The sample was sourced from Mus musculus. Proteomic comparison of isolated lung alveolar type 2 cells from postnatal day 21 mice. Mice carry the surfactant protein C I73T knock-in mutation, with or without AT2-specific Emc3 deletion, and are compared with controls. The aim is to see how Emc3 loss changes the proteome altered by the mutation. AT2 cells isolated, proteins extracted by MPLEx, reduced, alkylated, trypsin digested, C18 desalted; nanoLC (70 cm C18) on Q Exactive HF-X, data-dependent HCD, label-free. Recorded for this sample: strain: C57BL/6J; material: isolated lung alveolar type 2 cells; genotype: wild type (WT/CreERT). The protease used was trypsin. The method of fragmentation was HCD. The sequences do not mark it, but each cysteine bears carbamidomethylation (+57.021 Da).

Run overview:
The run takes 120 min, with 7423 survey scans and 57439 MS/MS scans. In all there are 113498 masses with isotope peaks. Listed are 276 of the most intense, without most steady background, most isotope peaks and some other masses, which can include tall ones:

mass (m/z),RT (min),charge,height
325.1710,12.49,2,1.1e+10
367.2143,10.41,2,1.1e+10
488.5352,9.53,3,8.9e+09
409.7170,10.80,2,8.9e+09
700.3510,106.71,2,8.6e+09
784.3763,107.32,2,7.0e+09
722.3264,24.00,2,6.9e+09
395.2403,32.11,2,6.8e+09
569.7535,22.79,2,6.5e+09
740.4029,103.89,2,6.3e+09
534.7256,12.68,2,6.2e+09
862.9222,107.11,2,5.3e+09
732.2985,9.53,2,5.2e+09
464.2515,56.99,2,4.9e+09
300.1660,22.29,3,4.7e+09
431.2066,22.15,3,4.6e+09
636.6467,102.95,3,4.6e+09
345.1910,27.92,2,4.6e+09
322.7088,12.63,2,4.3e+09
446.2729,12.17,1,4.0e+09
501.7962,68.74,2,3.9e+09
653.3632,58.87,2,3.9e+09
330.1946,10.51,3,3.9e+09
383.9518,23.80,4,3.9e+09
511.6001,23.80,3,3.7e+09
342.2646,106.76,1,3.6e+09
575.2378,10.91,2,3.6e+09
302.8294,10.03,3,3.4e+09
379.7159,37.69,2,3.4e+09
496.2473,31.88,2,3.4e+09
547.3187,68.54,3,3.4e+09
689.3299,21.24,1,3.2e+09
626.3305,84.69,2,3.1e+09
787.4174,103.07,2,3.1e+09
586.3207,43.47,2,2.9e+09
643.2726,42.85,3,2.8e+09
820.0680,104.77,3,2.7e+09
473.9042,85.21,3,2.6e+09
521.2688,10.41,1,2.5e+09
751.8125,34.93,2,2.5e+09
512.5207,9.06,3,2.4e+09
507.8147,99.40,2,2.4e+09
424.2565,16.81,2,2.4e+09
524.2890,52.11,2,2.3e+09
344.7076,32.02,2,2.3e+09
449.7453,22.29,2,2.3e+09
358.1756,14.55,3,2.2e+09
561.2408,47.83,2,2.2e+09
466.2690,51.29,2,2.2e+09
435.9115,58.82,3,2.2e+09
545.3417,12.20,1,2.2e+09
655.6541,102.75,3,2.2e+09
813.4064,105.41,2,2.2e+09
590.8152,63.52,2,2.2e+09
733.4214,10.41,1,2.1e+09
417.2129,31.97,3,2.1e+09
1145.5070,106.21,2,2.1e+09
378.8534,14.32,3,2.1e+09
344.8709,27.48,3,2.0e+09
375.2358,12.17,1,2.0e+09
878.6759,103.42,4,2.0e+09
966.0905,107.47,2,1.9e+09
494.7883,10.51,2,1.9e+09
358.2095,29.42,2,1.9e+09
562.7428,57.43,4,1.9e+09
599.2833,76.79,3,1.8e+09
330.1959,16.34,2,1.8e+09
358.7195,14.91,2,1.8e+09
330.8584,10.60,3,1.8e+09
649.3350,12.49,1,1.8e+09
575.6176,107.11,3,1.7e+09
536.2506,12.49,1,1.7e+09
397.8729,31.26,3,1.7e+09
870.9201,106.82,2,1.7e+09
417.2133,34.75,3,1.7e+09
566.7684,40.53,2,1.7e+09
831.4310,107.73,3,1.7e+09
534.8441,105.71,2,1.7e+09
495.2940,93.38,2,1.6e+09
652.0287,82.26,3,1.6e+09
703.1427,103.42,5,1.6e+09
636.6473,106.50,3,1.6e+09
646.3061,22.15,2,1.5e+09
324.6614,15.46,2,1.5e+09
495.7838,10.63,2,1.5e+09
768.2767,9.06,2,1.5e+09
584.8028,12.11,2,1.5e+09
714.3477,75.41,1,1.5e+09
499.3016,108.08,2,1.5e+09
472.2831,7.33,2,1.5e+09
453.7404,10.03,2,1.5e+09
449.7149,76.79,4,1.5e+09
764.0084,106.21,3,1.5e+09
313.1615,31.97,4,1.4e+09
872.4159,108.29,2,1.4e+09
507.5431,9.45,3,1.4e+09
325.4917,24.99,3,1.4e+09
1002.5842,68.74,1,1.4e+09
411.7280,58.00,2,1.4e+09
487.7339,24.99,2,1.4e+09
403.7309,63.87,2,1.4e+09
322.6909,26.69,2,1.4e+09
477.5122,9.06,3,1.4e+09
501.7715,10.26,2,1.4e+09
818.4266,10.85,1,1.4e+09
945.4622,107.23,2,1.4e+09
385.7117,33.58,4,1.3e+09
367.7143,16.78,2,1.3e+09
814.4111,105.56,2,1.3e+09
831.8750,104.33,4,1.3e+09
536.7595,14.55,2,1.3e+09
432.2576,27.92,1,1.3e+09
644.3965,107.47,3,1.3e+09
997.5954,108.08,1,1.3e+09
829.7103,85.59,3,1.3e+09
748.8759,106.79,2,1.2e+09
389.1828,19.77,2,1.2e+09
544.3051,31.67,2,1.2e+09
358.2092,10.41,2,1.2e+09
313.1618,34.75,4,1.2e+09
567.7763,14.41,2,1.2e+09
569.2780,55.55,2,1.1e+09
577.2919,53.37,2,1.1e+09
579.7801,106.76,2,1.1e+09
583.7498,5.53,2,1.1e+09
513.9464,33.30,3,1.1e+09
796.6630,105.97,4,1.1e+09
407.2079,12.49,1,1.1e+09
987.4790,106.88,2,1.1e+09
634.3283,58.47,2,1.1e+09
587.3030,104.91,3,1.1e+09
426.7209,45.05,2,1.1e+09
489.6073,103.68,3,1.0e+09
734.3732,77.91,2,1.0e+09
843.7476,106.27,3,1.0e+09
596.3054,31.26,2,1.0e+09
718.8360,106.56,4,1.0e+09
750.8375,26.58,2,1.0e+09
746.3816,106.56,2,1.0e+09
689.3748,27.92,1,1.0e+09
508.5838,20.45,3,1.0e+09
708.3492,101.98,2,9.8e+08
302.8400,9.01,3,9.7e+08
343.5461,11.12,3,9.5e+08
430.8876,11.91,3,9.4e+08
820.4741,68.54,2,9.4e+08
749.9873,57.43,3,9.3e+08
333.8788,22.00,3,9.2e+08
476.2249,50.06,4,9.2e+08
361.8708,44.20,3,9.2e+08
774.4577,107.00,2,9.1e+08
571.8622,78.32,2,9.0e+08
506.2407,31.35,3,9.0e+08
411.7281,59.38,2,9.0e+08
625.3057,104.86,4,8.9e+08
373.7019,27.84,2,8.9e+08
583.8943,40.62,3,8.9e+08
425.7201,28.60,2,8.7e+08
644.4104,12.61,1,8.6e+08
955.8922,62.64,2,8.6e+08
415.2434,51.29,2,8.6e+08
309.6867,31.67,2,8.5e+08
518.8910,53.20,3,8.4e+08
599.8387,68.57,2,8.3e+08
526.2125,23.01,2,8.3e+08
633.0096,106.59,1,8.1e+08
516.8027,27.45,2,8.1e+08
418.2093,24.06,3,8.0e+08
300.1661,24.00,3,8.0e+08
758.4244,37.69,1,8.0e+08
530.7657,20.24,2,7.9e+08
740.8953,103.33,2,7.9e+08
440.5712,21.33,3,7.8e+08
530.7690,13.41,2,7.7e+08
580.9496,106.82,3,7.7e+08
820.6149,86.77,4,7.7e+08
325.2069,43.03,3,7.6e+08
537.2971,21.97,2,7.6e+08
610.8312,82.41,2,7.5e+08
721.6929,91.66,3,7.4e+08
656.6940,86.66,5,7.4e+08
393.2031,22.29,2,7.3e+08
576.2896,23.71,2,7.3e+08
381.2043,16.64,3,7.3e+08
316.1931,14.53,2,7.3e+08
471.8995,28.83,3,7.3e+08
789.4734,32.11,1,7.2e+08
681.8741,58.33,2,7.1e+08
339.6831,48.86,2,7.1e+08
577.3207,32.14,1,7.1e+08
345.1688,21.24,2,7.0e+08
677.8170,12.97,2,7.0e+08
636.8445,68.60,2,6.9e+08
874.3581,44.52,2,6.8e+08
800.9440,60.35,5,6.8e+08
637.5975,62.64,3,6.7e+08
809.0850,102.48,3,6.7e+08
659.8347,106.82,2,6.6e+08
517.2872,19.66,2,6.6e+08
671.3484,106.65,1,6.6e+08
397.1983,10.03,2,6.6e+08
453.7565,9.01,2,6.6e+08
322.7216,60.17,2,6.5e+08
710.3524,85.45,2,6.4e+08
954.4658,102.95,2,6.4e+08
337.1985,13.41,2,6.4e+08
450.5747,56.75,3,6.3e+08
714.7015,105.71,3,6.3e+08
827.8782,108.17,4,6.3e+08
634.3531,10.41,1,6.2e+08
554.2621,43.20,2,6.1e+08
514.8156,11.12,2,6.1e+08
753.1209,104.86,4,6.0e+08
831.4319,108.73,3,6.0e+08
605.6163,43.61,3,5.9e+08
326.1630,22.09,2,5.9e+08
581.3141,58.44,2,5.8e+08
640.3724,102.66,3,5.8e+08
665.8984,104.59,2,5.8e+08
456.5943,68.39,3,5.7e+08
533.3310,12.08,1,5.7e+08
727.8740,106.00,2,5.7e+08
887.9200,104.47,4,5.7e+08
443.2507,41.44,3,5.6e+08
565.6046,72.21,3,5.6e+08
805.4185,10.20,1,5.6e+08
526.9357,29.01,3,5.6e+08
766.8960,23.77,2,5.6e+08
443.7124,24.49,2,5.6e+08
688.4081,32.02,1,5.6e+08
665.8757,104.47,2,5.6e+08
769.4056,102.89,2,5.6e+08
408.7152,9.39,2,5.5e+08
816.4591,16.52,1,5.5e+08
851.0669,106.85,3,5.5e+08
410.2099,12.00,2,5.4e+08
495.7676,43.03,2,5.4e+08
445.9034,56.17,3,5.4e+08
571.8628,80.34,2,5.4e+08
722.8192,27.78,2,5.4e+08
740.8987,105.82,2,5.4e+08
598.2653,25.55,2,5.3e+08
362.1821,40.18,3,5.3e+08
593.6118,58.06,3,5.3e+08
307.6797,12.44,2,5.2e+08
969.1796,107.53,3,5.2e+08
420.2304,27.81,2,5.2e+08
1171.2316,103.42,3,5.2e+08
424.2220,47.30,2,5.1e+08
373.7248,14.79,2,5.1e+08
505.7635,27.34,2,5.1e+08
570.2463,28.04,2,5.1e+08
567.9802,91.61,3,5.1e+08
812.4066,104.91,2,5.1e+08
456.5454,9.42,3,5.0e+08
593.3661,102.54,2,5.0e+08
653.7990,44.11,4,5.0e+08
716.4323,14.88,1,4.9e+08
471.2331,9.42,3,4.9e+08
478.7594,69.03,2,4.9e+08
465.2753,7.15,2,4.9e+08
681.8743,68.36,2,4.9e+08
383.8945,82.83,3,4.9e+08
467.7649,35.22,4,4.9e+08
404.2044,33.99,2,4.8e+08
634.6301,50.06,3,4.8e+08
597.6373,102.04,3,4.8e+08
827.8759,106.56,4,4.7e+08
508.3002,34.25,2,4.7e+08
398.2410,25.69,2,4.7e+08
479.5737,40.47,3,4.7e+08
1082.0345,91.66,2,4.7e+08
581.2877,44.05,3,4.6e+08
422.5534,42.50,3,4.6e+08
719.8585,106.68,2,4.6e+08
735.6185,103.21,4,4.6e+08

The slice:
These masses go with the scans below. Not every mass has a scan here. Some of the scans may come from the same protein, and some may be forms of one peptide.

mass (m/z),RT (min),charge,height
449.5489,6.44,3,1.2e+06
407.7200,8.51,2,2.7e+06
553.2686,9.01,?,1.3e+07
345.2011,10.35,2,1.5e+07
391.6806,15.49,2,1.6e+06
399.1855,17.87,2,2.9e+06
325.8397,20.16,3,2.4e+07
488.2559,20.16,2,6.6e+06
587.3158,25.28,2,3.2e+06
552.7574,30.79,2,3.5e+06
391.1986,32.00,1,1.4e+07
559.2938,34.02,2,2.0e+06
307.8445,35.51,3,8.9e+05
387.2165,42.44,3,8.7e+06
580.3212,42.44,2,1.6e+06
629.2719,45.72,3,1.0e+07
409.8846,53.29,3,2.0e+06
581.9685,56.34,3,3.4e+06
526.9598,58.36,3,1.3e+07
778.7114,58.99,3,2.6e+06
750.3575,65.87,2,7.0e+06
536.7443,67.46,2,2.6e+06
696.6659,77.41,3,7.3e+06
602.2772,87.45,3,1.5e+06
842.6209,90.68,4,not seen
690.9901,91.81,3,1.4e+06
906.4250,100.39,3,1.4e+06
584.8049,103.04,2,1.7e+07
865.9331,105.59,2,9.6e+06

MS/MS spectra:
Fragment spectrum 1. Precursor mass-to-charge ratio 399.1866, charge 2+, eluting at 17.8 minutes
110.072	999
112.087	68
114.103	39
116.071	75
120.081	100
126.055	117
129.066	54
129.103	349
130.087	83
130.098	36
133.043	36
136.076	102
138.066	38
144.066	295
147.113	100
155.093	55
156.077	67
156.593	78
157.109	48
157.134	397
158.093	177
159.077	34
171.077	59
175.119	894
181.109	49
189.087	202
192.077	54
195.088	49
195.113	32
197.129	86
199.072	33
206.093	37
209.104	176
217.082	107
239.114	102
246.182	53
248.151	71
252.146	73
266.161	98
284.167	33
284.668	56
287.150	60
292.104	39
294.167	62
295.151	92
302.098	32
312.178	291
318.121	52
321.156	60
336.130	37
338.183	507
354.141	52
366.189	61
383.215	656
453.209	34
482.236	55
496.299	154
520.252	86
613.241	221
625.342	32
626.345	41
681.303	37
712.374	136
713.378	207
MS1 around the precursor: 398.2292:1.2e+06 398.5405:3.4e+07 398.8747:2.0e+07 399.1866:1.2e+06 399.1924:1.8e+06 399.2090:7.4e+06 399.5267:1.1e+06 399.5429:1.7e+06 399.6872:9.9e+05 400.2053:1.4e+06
Interpretation: not identified
Part of the spectrum fits: DTHKSEIAHR [z=3] - 175.119 -> y(1), 217.082 -> b(2), 312.178 -> y(2), 354.141 -> b(3), 383.215 -> y(3), 482.236 -> b(4), 496.299 -> y(4), 625.342 -> y(5), 712.374 -> y(6)

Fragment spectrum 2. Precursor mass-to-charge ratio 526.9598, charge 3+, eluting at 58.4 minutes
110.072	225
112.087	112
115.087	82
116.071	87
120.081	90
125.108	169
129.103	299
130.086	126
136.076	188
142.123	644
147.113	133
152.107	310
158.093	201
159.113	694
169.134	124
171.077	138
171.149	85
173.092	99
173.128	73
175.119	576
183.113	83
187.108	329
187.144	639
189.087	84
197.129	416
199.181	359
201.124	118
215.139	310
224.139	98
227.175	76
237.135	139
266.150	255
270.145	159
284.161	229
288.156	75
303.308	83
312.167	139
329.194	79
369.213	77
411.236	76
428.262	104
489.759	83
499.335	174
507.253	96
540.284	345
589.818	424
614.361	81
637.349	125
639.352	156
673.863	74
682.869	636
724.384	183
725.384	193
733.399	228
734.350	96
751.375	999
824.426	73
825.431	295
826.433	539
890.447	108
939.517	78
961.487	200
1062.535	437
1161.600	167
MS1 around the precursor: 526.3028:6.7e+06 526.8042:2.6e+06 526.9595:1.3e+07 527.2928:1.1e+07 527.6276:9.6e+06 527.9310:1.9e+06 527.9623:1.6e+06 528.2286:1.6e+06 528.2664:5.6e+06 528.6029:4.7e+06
Interpretation: LTSVVTARPFGTSSR
Certainty: 99%
Next best: nothing close
Protein: LIM domain only 7 (Lmo7, F6VG99)
What each peak is: 112.087 -> imm. R-NH3, 120.081 -> imm. F, 158.093 -> y(1)-NH3, 159.113 -> int SV-CO, 171.077 -> int TS-H2O, 173.092 -> int TA, 173.128 -> int VT-CO, 175.119 -> y(1), 183.113 -> int VT-H2O, 187.108 -> int SV, 187.144 -> a(2), 189.087 -> int TS, 197.129 -> b(2)-H2O, 201.124 -> int VT, 215.139 -> b(2), 270.145 -> int TSV-H2O, 284.161 -> b(3)-H2O, 288.156 -> int TSV, 329.194 -> int TAR, 428.262 -> int VTAR, 489.759 -> y(9)^2, 507.253 -> y(5), 540.284 -> y(10)^2, 589.818 -> y(11)^2, 639.352 -> y(12)^2, 673.863 -> y(13)-H2O^2, 682.869 -> y(13)^2, 724.384 -> y(14)-H2O^2, 733.399 -> y(14)^2, 734.350 -> y(7)-NH3, 751.375 -> y(7), 890.447 -> y(8)-NH3, 961.487 -> y(9)-NH3, 1062.535 -> y(10)-NH3, 1161.600 -> y(11)-NH3

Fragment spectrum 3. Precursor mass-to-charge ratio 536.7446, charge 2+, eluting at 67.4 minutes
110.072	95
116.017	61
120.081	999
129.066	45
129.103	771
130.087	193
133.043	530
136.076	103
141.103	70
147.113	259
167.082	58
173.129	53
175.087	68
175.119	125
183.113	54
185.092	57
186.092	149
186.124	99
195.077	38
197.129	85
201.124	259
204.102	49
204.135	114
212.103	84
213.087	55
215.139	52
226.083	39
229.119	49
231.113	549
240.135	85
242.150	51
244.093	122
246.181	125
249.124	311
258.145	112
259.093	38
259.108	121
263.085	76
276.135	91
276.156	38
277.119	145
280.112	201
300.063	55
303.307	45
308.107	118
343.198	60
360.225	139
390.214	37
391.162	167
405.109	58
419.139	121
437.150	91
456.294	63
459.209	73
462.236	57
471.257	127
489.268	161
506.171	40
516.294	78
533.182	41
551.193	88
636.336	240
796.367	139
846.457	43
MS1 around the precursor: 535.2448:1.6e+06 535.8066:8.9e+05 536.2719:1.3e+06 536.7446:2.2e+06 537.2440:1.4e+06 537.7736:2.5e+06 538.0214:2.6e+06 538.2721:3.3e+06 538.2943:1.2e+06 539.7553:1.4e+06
Interpretation: EFCFENVK
Certainty: 99%
Next best: nothing close
Protein: Type II inositol 1,4,5-trisphosphate 5-phosphatase (Inpp5b, Q8K337)
What each peak is: 120.081 -> imm. F, 129.103 -> y(1)-H2O, 130.087 -> y(1)-NH3, 133.043 -> imm. C(cam), 147.113 -> y(1), 246.181 -> y(2), 249.124 -> a(2), 259.108 -> b(2)-H2O, 277.119 -> b(2), 343.198 -> y(3)-NH3, 360.225 -> y(3), 391.162 -> int FEN, 419.139 -> b(3)-H2O, 437.150 -> b(3), 471.257 -> y(4)-H2O, 489.268 -> y(4), 551.193 -> int CFEN, 636.336 -> y(5), 796.367 -> y(6)

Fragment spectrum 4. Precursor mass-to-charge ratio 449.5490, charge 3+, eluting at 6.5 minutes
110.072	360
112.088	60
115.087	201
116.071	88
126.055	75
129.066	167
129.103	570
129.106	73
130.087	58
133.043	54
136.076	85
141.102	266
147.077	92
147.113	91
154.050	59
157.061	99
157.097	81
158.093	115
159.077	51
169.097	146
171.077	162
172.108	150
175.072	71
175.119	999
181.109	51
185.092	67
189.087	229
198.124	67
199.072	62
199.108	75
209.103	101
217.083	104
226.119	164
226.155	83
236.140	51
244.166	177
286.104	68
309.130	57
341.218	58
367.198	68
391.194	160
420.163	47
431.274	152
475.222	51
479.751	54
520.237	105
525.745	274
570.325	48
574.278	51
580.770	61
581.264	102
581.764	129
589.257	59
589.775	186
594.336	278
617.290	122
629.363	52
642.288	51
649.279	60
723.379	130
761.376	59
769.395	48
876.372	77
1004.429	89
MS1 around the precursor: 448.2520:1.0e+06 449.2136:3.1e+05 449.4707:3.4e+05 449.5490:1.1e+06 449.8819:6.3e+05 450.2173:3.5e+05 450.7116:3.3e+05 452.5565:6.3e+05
Interpretation: APQTGSREETDR
Certainty: 99%
Next best: nothing close
Protein: Wolframin (Wfs1, P56695)
What each peak is: 112.088 -> imm. R-NH3, 141.102 -> a(2), 158.093 -> y(1)-NH3, 169.097 -> b(2), 175.119 -> y(1), 391.194 -> y(3), 475.222 -> y(8)^2, 520.237 -> y(4), 525.745 -> y(9)^2, 580.770 -> y(10)-H2O^2, 581.264 -> y(10)-NH3^2, 581.764 -> y(10)-NH3^2 13C, 589.775 -> y(10)^2, 649.279 -> y(5)

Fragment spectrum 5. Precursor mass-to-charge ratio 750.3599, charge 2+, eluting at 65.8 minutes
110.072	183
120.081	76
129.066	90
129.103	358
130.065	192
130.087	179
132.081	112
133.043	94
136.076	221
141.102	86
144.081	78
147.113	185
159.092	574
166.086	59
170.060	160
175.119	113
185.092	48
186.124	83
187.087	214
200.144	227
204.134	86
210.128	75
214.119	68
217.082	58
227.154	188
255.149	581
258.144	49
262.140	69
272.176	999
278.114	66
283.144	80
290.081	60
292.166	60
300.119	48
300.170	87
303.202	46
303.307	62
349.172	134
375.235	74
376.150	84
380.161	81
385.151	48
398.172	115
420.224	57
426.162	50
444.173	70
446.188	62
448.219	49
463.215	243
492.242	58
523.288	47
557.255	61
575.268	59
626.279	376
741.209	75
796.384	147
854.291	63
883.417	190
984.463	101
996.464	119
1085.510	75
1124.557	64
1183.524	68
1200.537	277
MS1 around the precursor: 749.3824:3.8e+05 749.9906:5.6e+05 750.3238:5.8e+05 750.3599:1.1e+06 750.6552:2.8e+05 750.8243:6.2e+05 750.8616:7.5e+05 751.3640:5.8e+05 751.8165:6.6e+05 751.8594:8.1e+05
Interpretation: WIDTTSGIYNSDK
Certainty: 99%
Next best: nothing close
Protein: LIM domain only 7 (Lmo7, F6VG99)
What each peak is: 129.103 -> y(1)-H2O, 130.087 -> y(1)-NH3, 136.076 -> imm. Y, 147.113 -> y(1), 159.092 -> imm. W, 217.082 -> int DT, 258.144 -> int SGI, 262.140 -> y(2), 272.176 -> a(2), 278.114 -> int YN, 300.170 -> b(2), 349.172 -> y(3), 446.188 -> y(4)-NH3, 448.219 -> int GIYN, 463.215 -> y(4), 626.279 -> y(5), 796.384 -> y(7), 883.417 -> y(8), 984.463 -> y(9), 1085.510 -> y(10), 1200.537 -> y(11)

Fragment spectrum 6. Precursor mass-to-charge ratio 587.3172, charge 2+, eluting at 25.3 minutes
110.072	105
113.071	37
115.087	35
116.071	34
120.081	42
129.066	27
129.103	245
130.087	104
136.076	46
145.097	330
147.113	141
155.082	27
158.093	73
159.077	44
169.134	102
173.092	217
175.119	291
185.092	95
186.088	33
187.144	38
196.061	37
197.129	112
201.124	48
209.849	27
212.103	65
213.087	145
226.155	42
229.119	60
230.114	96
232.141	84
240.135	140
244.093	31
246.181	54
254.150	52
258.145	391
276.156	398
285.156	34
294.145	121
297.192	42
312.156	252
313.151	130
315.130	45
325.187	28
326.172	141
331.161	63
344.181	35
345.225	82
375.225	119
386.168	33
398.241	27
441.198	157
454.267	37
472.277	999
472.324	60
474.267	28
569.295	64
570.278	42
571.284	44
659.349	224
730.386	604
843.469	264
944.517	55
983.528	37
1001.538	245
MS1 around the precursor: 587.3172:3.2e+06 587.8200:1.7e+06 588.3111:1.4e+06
Interpretation: TAGTIAANEAVR
Certainty: 99%
Next best: nothing close
Protein: Desmoglein-2 (Dsg2, O55111)
What each peak is: 145.097 -> a(2), 155.082 -> b(2)-H2O, 158.093 -> y(1)-NH3, 173.092 -> b(2), 175.119 -> y(1), 212.103 -> b(3)-H2O, 230.114 -> b(3), 313.151 -> b(4)-H2O, 315.130 -> int ANE, 331.161 -> b(4), 345.225 -> y(3), 386.168 -> int AANE, 474.267 -> y(4), 571.284 -> y(5)-NH3, 659.349 -> y(6), 730.386 -> y(7), 843.469 -> y(8), 944.517 -> y(9), 983.528 -> y(10)-H2O, 1001.538 -> y(10)

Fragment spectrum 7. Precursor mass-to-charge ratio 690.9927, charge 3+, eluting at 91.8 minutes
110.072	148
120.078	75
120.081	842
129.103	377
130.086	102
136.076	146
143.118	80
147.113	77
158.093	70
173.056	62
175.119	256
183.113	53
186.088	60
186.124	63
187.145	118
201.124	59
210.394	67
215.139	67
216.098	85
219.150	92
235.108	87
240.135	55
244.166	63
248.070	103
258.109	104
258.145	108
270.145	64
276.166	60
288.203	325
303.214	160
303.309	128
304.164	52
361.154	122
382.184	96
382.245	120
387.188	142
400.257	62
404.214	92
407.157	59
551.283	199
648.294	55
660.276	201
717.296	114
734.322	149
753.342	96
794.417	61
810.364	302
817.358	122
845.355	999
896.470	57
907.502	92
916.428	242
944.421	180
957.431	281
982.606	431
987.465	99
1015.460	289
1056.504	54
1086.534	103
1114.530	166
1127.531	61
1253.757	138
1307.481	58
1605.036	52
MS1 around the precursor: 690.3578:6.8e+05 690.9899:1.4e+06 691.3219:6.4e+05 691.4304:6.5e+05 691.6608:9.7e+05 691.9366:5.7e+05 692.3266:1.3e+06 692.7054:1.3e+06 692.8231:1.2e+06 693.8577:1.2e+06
Interpretation: [-17.0265]-QNRYDGQVAVFGSDFQEK
Certainty: 99%
Next best: nothing close
Protein: Ubiquitin-like modifier-activating enzyme 1 (Uba1, Q02053)
What each peak is: 120.081 -> imm. F, 129.103 -> y(1)-H2O, 130.086 -> y(1)-NH3, 136.076 -> imm. Y, 147.113 -> y(1), 158.093 -> int GQ-CO, 173.056 -> int DG, 186.088 -> int GQ, 258.109 -> int QE, 258.145 -> y(2)-H2O, 304.164 -> int VFG, 382.184 -> b(3), 387.188 -> y(3)-NH3, 404.214 -> y(3), 407.157 -> int FGSD, 551.283 -> y(4), 648.294 -> y(5)-H2O, 660.276 -> b(5), 717.296 -> b(6), 753.342 -> y(6), 810.364 -> y(7), 817.358 -> a(7), 845.355 -> b(7), 916.428 -> a(8), 944.421 -> b(8), 957.431 -> y(8), 987.465 -> a(9), 1015.460 -> b(9), 1056.504 -> y(9), 1086.534 -> a(10), 1114.530 -> b(10), 1127.531 -> y(10)

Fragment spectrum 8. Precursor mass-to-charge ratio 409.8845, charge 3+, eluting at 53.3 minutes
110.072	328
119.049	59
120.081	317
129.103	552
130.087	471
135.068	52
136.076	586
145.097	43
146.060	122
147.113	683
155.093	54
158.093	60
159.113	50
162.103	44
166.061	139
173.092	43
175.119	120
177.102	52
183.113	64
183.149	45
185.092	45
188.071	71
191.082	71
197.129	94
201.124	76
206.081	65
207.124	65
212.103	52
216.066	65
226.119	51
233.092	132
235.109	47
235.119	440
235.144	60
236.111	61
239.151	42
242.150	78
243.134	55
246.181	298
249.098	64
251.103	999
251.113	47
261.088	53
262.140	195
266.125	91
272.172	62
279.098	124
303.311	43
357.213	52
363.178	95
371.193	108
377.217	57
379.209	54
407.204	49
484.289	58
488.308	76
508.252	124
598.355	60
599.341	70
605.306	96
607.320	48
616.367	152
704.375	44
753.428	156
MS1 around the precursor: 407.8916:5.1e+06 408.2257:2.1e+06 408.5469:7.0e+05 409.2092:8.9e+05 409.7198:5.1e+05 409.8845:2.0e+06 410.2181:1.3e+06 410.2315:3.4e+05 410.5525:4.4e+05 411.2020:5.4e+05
Interpretation: DYVPHQLEVK
Certainty: 99%
Next best: nothing close
Protein: Stabilizer of axonemal microtubules 2 (Saxo2, Q8BQB6)
What each peak is: 110.072 -> imm. H, 129.103 -> y(1)-H2O, 130.087 -> y(1)-NH3, 136.076 -> imm. Y, 147.113 -> y(1), 197.129 -> int VP, 207.124 -> int PH-CO, 235.119 -> int PH, 242.150 -> int QL, 243.134 -> int LE, 246.181 -> y(2), 251.103 -> a(2), 261.088 -> b(2)-H2O, 266.125 -> int HQ, 279.098 -> b(2), 357.213 -> y(3)-H2O, 363.178 -> int PHQ, 371.193 -> int QLE, 377.217 -> y(6)^2, 379.209 -> int HQL, 488.308 -> y(4), 508.252 -> int HQLE, 598.355 -> y(5)-H2O, 599.341 -> y(5)-NH3, 605.306 -> int PHQLE, 616.367 -> y(5), 704.375 -> int PHQLEV, 753.428 -> y(6)

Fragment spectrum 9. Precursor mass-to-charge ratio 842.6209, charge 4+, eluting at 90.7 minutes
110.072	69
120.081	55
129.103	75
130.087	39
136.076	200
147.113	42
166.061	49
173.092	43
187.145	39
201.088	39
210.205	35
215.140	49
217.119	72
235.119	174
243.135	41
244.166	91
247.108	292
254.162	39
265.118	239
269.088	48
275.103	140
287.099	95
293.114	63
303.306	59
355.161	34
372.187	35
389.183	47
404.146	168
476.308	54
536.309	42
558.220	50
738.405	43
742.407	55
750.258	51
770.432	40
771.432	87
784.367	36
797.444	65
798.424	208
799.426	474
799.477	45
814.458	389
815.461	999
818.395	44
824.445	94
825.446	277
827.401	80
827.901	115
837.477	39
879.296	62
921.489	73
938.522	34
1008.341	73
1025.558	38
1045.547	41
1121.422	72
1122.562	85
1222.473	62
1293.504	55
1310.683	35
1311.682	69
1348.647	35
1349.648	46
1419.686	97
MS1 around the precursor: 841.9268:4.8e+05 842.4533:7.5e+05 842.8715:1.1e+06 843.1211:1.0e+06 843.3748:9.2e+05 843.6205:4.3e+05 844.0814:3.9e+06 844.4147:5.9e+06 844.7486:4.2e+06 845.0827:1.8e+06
Interpretation: no reliable match

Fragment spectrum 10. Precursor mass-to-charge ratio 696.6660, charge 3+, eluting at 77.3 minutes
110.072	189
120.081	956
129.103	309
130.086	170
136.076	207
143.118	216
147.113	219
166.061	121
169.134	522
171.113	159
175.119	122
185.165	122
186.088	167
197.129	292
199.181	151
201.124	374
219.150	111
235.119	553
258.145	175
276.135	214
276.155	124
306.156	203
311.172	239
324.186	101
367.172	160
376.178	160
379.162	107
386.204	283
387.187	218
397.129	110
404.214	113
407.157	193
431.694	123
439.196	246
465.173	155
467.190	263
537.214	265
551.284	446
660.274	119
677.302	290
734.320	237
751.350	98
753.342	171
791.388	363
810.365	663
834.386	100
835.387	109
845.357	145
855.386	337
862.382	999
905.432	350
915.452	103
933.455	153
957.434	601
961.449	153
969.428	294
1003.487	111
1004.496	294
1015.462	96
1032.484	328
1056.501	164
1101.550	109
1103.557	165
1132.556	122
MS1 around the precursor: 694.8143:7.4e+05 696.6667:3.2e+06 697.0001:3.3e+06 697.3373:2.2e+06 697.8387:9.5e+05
Against scan 7, the neutral mass is about 17.02 Da heavier. Recurring here: that scan's y(1), y(3), y(4), y(6), y(7), y(8) and y(9). Moved by the same mass: scan 7's b(5) to 677.302, b(6) to 734.320, b(7) to 862.382, b(8) to 961.449, b(9) to 1032.484.
Interpretation: QNRYDGQVAVFGSDFQEK
Certainty: 99%
Next best: nothing close
Protein: Ubiquitin-like modifier-activating enzyme 1 (Uba1, Q02053)
What each peak is: 120.081 -> imm. F, 129.103 -> y(1)-H2O, 130.086 -> y(1)-NH3, 136.076 -> imm. Y, 143.118 -> int VA-CO, 147.113 -> y(1), 171.113 -> int VA, 186.088 -> int GQ, 258.145 -> y(2)-H2O, 276.135 -> int FQ, 276.155 -> y(2), 386.204 -> y(3)-H2O, 387.187 -> y(3)-NH3, 404.214 -> y(3), 407.157 -> int FGSD, 431.694 -> b(7)^2, 551.284 -> y(4), 660.274 -> b(5)-NH3, 677.302 -> b(5), 734.320 -> b(6), 753.342 -> y(6), 810.365 -> y(7), 834.386 -> a(7), 845.357 -> b(7)-NH3, 862.382 -> b(7), 933.455 -> a(8), 957.434 -> y(8), 961.449 -> b(8), 1004.496 -> a(9), 1015.462 -> b(9)-NH3, 1032.484 -> b(9), 1056.501 -> y(9)

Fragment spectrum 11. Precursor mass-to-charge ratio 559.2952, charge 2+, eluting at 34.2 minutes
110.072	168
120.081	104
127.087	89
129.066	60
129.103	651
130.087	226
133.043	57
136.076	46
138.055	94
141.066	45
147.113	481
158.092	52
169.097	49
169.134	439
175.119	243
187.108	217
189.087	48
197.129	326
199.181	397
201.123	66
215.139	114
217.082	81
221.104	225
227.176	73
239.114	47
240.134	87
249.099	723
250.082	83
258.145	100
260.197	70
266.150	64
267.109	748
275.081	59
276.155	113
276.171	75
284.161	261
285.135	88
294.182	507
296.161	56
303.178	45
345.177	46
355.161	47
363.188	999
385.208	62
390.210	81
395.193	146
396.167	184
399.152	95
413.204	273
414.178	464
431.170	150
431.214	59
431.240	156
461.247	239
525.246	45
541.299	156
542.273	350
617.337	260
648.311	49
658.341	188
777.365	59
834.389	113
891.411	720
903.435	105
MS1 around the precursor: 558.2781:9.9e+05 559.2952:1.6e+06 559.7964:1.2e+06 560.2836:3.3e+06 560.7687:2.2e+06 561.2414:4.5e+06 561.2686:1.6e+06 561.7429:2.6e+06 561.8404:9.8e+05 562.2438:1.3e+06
Interpretation: LLGGCGVASAGR
Certainty: 99%
Next best: nothing close
Protein: Tensin-2 (Tns2, Q8CGB6)
What each peak is: 133.043 -> imm. C(cam), 158.092 -> y(1)-NH3, 175.119 -> y(1), 199.181 -> a(2), 227.176 -> b(2), 303.178 -> y(3), 390.210 -> y(4), 461.247 -> y(5), 617.337 -> y(7), 777.365 -> y(8), 834.389 -> y(9), 891.411 -> y(10)

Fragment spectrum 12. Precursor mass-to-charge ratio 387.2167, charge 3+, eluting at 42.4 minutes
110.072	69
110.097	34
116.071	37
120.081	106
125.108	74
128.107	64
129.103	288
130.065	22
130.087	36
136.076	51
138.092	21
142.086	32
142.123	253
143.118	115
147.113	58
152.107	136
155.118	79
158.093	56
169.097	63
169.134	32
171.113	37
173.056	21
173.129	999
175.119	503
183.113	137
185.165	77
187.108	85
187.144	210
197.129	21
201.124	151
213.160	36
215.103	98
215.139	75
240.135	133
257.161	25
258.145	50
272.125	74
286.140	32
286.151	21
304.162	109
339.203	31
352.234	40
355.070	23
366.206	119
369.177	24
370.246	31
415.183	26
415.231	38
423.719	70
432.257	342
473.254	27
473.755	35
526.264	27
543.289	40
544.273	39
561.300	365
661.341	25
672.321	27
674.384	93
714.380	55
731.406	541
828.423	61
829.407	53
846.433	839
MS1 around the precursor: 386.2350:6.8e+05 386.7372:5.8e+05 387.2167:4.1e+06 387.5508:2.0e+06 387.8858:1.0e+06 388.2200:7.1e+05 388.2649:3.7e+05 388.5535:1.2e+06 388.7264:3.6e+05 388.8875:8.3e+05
Interpretation: LTVDGLEKER
Certainty: 99%
Next best: nothing close
Protein: Microtubule-associated protein RP/EB family member 3 (Mapre3, Q6PER3)
What each peak is: 143.118 -> int GL-CO, 158.093 -> y(1)-NH3, 171.113 -> int GL, 173.056 -> int DG, 173.129 -> int TV-CO, 175.119 -> y(1), 183.113 -> int TV-H2O, 187.108 -> int VD-CO, 187.144 -> a(2), 197.129 -> b(2)-H2O, 201.124 -> int TV, 215.103 -> int VD, 215.139 -> b(2), 240.135 -> int EK-H2O, 258.145 -> int EK, 272.125 -> int VDG, 286.140 -> int DGL, 286.151 -> y(2)-H2O, 304.162 -> y(2), 366.206 -> y(6)^2, 415.183 -> int DGLE, 415.231 -> y(3)-NH3, 423.719 -> y(7)^2, 432.257 -> y(3), 473.254 -> y(8)^2, 543.289 -> y(4)-H2O, 544.273 -> y(4)-NH3, 561.300 -> y(4), 674.384 -> y(5), 714.380 -> y(6)-NH3, 731.406 -> y(6), 828.423 -> y(7)-H2O, 829.407 -> y(7)-NH3, 846.433 -> y(7)

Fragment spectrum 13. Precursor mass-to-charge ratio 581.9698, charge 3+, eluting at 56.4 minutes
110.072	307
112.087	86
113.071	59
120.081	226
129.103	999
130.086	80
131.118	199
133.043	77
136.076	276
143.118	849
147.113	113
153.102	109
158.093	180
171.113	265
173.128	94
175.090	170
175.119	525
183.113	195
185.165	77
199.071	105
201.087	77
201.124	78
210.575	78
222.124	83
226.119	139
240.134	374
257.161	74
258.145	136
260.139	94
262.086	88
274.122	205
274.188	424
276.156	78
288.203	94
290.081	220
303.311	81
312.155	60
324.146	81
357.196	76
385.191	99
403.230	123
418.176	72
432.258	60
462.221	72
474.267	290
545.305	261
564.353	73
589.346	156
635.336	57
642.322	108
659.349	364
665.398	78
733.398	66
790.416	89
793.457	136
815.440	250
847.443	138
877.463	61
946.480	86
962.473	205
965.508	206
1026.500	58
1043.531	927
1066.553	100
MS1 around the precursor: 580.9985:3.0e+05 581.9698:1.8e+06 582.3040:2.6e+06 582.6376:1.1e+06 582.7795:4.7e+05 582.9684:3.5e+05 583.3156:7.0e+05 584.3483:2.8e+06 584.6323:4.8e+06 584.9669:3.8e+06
Interpretation: AVLCEKPMGVNAAEVR
Certainty: 99%
Next best: nothing close
Protein: Trans-1,2-dihydrobenzene-1,2-diol dehydrogenase (Dhdh, Q9DBB8)
What each peak is: 112.087 -> imm. R-NH3, 133.043 -> imm. C(cam), 143.118 -> a(2), 153.102 -> b(2)-H2O, 158.093 -> y(1)-NH3, 171.113 -> b(2), 175.119 -> y(1), 201.087 -> int AE, 240.134 -> int EK-H2O, 257.161 -> y(2)-NH3, 258.145 -> int EK, 262.086 -> int CE-CO, 274.122 -> int LC, 274.188 -> y(2), 290.081 -> int CE, 357.196 -> int KPM, 385.191 -> int PMGV, 403.230 -> y(3), 418.176 -> int CEK, 474.267 -> y(4), 545.305 -> y(5), 642.322 -> y(6)-NH3, 659.349 -> y(6), 815.440 -> y(8), 946.480 -> y(9), 1026.500 -> y(10)-NH3, 1043.531 -> y(10)
Probable co-eluting peptide: MADGGGSPFLGR [z=2] - 589.346 -> y(5), 733.398 -> y(7), 790.416 -> y(8), 847.443 -> y(9), 962.473 -> y(10)

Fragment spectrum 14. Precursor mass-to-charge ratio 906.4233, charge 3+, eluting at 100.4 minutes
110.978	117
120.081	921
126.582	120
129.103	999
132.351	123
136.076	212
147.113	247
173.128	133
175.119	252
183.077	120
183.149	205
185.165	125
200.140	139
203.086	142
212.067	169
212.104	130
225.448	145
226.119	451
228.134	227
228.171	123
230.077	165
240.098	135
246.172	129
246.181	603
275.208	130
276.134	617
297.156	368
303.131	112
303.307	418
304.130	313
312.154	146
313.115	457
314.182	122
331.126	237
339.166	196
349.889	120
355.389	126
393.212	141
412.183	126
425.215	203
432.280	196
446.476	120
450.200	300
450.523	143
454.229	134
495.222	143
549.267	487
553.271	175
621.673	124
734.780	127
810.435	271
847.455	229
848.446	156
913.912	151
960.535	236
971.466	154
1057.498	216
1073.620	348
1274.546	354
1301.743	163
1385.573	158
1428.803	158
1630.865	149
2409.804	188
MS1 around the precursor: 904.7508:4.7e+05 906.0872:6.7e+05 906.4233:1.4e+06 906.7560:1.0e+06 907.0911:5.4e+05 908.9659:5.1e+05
Interpretation: SSFQVLNNPQAQQGCSCGSSFSVKV picked at isotope +1
Certainty: 85%
Next best: another sequence or form, 15%
Protein: Iron-sulfur cluster assembly 2 homolog, mitochondrial (Isca2, Q9DCB8)
What each peak is: 120.081 -> imm. F, 173.128 -> y(3)^2, 228.171 -> y(2)-H2O, 246.181 -> y(2), 297.156 -> int PQA, 304.130 -> b(3)-H2O, 425.215 -> int PQAQ, 432.280 -> y(4), 450.200 -> b(4), 549.267 -> b(5), 553.271 -> int PQAQQ, 810.435 -> y(8), 913.912 -> y(17)^2, 1057.498 -> y(10), 1274.546 -> y(12), 1385.573 -> y(13)-NH3

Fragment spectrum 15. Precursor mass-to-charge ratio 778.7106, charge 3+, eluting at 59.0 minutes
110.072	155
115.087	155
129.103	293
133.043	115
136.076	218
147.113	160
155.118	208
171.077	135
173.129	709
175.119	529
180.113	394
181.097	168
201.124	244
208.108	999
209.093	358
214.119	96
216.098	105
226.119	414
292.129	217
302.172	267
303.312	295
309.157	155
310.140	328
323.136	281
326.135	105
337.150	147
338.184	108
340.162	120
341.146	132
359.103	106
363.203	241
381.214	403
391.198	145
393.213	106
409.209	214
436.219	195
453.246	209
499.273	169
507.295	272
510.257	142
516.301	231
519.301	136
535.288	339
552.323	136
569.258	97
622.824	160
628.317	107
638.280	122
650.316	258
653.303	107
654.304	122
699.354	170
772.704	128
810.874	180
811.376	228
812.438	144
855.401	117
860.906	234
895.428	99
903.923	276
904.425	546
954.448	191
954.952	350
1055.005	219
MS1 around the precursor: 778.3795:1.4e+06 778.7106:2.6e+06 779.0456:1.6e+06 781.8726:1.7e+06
Interpretation: QPTVTSVCSESAQ[+0.9840]ELAEGQRR
Certainty: 50%
Next best: another sequence or form, 50%
Protein: PDZ and LIM domain protein 5 (Pdlim5, Q8CI51), if the peptide is right
What each peak is: 133.043 -> imm. C(cam), 173.129 -> int TV-CO, 175.119 -> y(1), 201.124 -> int TV, 208.108 -> b(2)-H2O, 209.093 -> b(2)-NH3, 226.119 -> b(2), 302.172 -> int TVT, 309.157 -> b(3)-H2O, 310.140 -> b(3)-NH3, 409.209 -> b(4)-NH3, 499.273 -> y(4)-NH3, 510.257 -> b(5)-NH3, 516.301 -> y(4), 628.317 -> y(5)-NH3, 699.354 -> y(6)-NH3, 772.704 -> p-H2O^3, 811.376 -> y(14)^2, 812.438 -> y(7)-NH3, 855.401 -> b(8)-H2O, 860.906 -> y(15)^2, 895.428 -> y(16)-H2O^2, 904.425 -> y(16)^2, 954.952 -> y(17)^2, 1055.005 -> y(19)^2

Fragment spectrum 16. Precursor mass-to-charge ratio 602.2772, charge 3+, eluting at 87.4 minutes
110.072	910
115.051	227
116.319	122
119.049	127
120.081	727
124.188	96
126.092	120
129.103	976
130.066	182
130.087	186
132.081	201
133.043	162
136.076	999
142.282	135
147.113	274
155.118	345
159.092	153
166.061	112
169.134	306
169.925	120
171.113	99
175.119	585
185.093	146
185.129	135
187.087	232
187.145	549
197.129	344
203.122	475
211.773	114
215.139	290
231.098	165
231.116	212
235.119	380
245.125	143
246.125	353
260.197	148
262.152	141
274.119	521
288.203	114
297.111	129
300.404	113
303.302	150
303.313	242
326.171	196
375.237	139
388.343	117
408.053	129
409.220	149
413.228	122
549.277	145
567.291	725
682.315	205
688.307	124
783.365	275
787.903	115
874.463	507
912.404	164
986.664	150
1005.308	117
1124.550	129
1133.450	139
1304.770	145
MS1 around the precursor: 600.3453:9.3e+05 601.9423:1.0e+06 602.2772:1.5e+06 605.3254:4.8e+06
Interpretation: SWASPVYTETDGTFSR picked at isotope +1
Certainty: 90%
Next best: nothing close
Protein: a variant or close relative of LIM domain only 7 (Lmo7, F6VG99)
What each peak is: 120.081 -> imm. F, 136.076 -> imm. Y, 159.092 -> imm. W, 175.119 -> y(1), 245.125 -> y(2)-NH3, 246.125 -> a(2), 262.152 -> y(2), 274.119 -> b(2), 409.220 -> y(3), 549.277 -> y(5)-H2O, 567.291 -> y(5), 682.315 -> y(6), 783.365 -> y(7), 912.404 -> y(8)

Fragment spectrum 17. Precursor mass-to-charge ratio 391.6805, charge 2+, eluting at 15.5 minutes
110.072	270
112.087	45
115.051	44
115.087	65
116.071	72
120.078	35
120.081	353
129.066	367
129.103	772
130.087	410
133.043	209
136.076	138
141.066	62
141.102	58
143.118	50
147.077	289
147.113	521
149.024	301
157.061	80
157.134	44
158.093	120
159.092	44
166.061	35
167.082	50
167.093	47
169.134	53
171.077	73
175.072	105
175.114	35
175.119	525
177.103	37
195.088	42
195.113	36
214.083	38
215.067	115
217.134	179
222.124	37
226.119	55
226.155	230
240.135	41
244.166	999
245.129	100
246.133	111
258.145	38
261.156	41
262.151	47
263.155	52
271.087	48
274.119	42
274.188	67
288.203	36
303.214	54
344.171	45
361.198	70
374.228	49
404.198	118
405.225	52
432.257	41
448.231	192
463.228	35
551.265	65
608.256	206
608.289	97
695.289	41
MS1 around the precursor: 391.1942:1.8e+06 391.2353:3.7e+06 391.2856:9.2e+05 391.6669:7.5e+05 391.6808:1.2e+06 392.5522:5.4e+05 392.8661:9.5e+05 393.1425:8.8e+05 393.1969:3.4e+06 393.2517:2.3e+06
Interpretation: SSGFCPK
Certainty: 98%
Next best: nothing close
Protein: Choline transporter-like protein 1 (Slc44a1, Q6X893)
What each peak is: 120.081 -> imm. F, 129.103 -> y(1)-H2O, 130.087 -> y(1)-NH3, 133.043 -> imm. C(cam), 147.077 -> a(2), 147.113 -> y(1), 157.061 -> b(2)-H2O, 175.072 -> b(2), 214.083 -> b(3)-H2O, 226.155 -> y(2)-H2O, 244.166 -> y(2), 404.198 -> y(3), 551.265 -> y(4), 608.289 -> y(5)

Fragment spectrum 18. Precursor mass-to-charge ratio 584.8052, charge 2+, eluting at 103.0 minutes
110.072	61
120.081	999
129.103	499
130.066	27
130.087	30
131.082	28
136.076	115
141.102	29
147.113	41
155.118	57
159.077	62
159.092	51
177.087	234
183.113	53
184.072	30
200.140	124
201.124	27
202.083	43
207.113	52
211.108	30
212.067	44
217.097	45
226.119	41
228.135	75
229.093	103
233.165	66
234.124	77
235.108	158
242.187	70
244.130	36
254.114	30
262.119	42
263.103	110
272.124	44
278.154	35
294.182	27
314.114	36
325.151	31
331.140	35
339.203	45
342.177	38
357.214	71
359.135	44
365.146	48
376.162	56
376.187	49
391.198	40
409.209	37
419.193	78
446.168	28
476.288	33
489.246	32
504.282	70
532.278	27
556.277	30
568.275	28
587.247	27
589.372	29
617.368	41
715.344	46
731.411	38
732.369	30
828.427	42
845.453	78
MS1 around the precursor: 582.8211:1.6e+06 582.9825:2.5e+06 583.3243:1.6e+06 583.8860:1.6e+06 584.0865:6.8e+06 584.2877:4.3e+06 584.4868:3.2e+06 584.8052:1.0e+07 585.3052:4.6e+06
Interpretation: LKDFLNNFSA
Certainty: 99%
Next best: nothing close
Protein: Lysophospholipase D GDPD1 (Gdpd1, Q9CRY7)
What each peak is: 120.081 -> imm. F, 159.077 -> y(2)-H2O, 177.087 -> y(2), 242.187 -> b(2), 339.203 -> b(3)-H2O, 342.177 -> int LNN, 357.214 -> b(3), 376.162 -> int NNF, 376.187 -> int DFL, 391.198 -> int KDF, 476.288 -> a(4), 489.246 -> int FLNN, 504.282 -> b(4), 589.372 -> a(5), 617.368 -> b(5), 731.411 -> b(6), 828.427 -> b(7)-NH3, 845.453 -> b(7)

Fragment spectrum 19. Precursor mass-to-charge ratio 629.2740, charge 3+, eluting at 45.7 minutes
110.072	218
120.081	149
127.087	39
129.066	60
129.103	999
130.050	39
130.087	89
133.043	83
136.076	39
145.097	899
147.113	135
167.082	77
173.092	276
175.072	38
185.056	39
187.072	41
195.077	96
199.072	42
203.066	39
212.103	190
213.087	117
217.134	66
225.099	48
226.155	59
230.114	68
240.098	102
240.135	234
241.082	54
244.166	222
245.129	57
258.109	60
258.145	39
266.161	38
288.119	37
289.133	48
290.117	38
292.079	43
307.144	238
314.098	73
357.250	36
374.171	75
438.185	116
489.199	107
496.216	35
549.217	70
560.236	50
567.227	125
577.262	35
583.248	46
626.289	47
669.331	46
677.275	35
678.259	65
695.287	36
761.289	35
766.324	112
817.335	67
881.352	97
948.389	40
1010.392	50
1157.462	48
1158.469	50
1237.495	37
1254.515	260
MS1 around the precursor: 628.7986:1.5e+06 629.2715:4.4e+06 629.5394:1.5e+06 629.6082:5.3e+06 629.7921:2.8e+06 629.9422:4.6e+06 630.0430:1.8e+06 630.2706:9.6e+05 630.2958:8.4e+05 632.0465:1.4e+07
Interpretation: TADSEKPFEDAQEMCK
Certainty: 99%
Next best: nothing close
Protein: Pulmonary surfactant-associated protein D (Sftpd, P50404)
What each peak is: 120.081 -> imm. F, 129.103 -> y(1)-H2O, 130.087 -> y(1)-NH3, 133.043 -> imm. C(cam), 145.097 -> a(2), 147.113 -> y(1), 173.092 -> b(2), 175.072 -> int DS-CO, 185.056 -> int DS-H2O, 187.072 -> int AD, 203.066 -> int DS, 217.134 -> int PF-CO, 226.155 -> int KP, 230.114 -> int QE-CO, 240.098 -> int QE-H2O, 240.135 -> int EK-H2O, 245.129 -> int PF, 258.109 -> int QE, 258.145 -> int EK, 288.119 -> b(3), 289.133 -> y(2)-H2O, 290.117 -> y(2)-NH3, 292.079 -> int MC, 307.144 -> y(2), 374.171 -> int PFE, 438.185 -> y(3), 489.199 -> int PFED, 549.217 -> y(4)-H2O, 560.236 -> int PFEDA, 567.227 -> y(4), 677.275 -> y(5)-H2O, 678.259 -> y(5)-NH3, 695.287 -> y(5), 766.324 -> y(6), 881.352 -> y(7), 1010.392 -> y(8), 1157.462 -> y(9), 1158.469 -> y(9) 13C, 1237.495 -> y(10)-NH3, 1254.515 -> y(10)

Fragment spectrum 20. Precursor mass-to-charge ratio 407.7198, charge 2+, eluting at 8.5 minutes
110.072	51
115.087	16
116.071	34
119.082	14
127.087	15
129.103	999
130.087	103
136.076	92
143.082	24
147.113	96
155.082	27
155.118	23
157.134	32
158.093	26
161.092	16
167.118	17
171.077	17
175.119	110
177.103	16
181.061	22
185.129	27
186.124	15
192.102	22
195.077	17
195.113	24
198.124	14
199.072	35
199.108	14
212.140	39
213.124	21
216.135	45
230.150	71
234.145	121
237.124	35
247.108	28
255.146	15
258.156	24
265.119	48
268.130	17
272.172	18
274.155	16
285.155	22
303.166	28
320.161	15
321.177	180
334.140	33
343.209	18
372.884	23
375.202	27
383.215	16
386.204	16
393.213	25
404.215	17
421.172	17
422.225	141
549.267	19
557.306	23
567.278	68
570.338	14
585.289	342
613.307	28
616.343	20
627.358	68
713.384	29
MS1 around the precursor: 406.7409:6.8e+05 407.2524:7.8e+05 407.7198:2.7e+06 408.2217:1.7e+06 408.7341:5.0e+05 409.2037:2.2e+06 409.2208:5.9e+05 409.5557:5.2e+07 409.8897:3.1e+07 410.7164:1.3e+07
Interpretation: TKYTSSK
Certainty: 99%
Next best: nothing close
Protein: Histone H2B type 1-C/E/G (H2bc4, Q6ZWY9) (or a close relative)
What each peak is: 129.103 -> y(1)-H2O, 130.087 -> y(1)-NH3, 136.076 -> imm. Y, 147.113 -> y(1), 212.140 -> b(2)-H2O, 213.124 -> b(2)-NH3, 216.135 -> y(2)-H2O, 230.150 -> b(2), 234.145 -> y(2), 237.124 -> int YT-CO, 247.108 -> int YT-H2O, 265.119 -> int YT, 303.166 -> y(3)-H2O, 321.177 -> y(3), 375.202 -> b(3)-H2O, 393.213 -> b(3), 404.215 -> y(4)-H2O, 422.225 -> y(4), 567.278 -> y(5)-H2O, 585.289 -> y(5), 713.384 -> y(6)

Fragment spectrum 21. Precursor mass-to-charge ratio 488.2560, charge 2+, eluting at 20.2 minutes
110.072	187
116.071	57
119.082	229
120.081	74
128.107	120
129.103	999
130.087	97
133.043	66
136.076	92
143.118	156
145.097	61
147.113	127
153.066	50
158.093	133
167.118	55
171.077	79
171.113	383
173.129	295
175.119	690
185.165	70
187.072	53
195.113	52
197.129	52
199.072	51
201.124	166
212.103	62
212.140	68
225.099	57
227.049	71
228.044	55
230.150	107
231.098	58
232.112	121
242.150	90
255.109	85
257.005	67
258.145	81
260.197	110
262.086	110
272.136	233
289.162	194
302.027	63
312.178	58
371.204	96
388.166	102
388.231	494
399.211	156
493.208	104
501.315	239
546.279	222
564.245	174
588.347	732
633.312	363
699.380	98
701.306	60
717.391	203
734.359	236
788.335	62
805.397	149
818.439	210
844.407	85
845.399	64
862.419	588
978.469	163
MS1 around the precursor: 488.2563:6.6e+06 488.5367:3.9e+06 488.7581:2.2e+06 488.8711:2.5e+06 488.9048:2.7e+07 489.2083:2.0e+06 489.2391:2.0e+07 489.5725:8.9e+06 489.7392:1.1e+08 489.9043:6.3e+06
Interpretation: IGATSFSHR
Certainty: 99%
Next best: nothing close
Protein: LIM domain only 7 (Lmo7, F6VG99)
What each peak is: 110.072 -> imm. H, 120.081 -> imm. F, 143.118 -> a(2), 158.093 -> y(1)-NH3, 171.113 -> b(2), 175.119 -> y(1), 242.150 -> b(3), 312.178 -> y(2), 399.211 -> y(3), 546.279 -> y(4), 633.312 -> y(5), 734.359 -> y(6), 805.397 -> y(7), 844.407 -> y(8)-H2O, 845.399 -> y(8)-NH3, 862.419 -> y(8)
Probable co-eluting peptide: TCVADESHAGCEK [z=3] - 147.113 -> y(1), 262.086 -> b(2), 493.208 -> y(4), 564.245 -> y(5), 701.306 -> y(6), 788.335 -> y(7)

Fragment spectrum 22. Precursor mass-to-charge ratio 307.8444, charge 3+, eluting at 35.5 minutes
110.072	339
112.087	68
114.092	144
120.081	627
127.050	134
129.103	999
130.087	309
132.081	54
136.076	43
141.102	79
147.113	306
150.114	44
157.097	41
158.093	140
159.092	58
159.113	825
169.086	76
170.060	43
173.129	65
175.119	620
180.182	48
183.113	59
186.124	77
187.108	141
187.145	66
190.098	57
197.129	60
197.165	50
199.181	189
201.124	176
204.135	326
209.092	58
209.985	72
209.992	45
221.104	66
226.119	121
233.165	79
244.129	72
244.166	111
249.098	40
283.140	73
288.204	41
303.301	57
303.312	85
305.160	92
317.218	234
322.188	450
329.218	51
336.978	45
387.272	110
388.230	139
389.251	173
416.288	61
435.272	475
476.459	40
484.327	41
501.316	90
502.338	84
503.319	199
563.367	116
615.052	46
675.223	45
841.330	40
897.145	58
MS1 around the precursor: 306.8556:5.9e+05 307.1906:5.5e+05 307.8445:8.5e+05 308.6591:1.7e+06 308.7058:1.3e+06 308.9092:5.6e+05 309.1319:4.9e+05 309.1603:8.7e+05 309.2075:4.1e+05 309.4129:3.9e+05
Interpretation: SVGDKIFR
Certainty: 99%
Next best: nothing close
Protein: Pulmonary surfactant-associated protein D (Sftpd, P50404)
What each peak is: 112.087 -> imm. R-NH3, 120.081 -> imm. F, 158.093 -> y(1)-NH3, 159.113 -> a(2), 175.119 -> y(1), 187.108 -> b(2), 226.119 -> b(3)-H2O, 244.129 -> b(3), 305.160 -> y(2)-NH3, 322.188 -> y(2), 435.272 -> y(3), 563.367 -> y(4)

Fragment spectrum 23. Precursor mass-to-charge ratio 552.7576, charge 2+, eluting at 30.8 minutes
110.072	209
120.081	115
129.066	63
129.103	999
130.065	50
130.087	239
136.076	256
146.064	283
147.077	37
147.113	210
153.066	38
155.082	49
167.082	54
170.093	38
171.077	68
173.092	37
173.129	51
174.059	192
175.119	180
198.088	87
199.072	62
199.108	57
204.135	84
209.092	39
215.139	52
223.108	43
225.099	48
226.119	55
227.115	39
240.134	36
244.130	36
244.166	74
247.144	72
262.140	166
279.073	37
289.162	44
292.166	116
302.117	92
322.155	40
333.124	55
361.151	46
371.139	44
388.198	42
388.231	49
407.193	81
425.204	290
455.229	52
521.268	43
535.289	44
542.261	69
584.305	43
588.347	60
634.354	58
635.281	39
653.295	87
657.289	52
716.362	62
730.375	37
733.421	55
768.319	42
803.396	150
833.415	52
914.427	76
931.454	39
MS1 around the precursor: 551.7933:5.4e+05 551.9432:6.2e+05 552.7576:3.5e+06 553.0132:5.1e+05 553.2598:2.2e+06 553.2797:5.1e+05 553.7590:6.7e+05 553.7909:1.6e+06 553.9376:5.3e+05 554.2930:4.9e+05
Interpretation: [+42.0106]-MQSYKYDK
Certainty: 99%
Next best: nothing close
Protein: Phospholipid phosphatase 3 (Plpp3, Q99JY8)
What each peak is: 129.103 -> y(1)-H2O, 130.087 -> y(1)-NH3, 136.076 -> imm. Y, 146.064 -> a(1), 147.113 -> y(1), 174.059 -> b(1), 244.130 -> y(2)-H2O, 262.140 -> y(2), 302.117 -> b(2), 361.151 -> a(3), 371.139 -> b(3)-H2O, 407.193 -> y(3)-H2O, 425.204 -> y(3), 455.229 -> int YKY, 535.289 -> y(4)-H2O, 542.261 -> int SYKY, 716.362 -> y(5), 803.396 -> y(6), 914.427 -> y(7)-NH3, 931.454 -> y(7)

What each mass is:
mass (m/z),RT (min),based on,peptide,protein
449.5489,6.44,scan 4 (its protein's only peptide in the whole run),APQTGSREETDR,Wfs1 (rests on one peptide)
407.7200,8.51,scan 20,TKYTSSK,H2bc4 (or a close relative)
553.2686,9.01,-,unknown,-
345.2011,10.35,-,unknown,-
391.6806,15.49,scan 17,SSGFCPK,Slc44a1
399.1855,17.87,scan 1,unknown,-
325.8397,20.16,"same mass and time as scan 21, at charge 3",IGATSFSHR,Lmo7
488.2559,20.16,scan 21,IGATSFSHR,Lmo7
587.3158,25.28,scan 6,TAGTIAANEAVR,Dsg2
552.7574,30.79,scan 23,[+42.0106]-MQSYKYDK,Plpp3
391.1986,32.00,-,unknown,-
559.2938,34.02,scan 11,LLGGCGVASAGR,Tns2
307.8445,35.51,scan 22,SVGDKIFR,Sftpd
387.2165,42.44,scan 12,LTVDGLEKER,Mapre3
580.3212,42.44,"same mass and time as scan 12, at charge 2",LTVDGLEKER,Mapre3
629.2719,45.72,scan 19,TADSEKPFEDAQEMCK,Sftpd
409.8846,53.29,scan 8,DYVPHQLEVK,Saxo2
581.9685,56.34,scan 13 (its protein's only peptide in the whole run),AVLCEKPMGVNAAEVR,Dhdh (rests on one peptide)
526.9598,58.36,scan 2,LTSVVTARPFGTSSR,Lmo7
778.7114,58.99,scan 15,QPTVTSVCSESAQ[+0.9840]ELAEGQRR (uncertain),"Pdlim5, if the peptide is right"
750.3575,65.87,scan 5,WIDTTSGIYNSDK,Lmo7
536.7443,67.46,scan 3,EFCFENVK,Inpp5b
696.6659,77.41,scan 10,QNRYDGQVAVFGSDFQEK,Uba1
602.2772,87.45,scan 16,SWASPVYTETDGTFSR picked at isotope +1,a variant or close relative of Lmo7
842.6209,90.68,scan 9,unknown,-
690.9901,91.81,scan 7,[-17.0265]-QNRYDGQVAVFGSDFQEK,Uba1
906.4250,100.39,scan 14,SSFQVLNNPQAQQGCSCGSSFSVKV picked at isotope +1,Isca2
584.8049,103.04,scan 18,LKDFLNNFSA,Gdpd1
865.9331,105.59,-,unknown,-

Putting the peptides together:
- Scans 2, 5, 16 and 21: 4 peptides of LIM domain only 7 (Lmo7, F6VG99) or of its close relatives.
- Scans 19 and 22: 2 peptides of Pulmonary surfactant-associated protein D (Sftpd, P50404). These scans cover residues 258-281 of its 374 residues.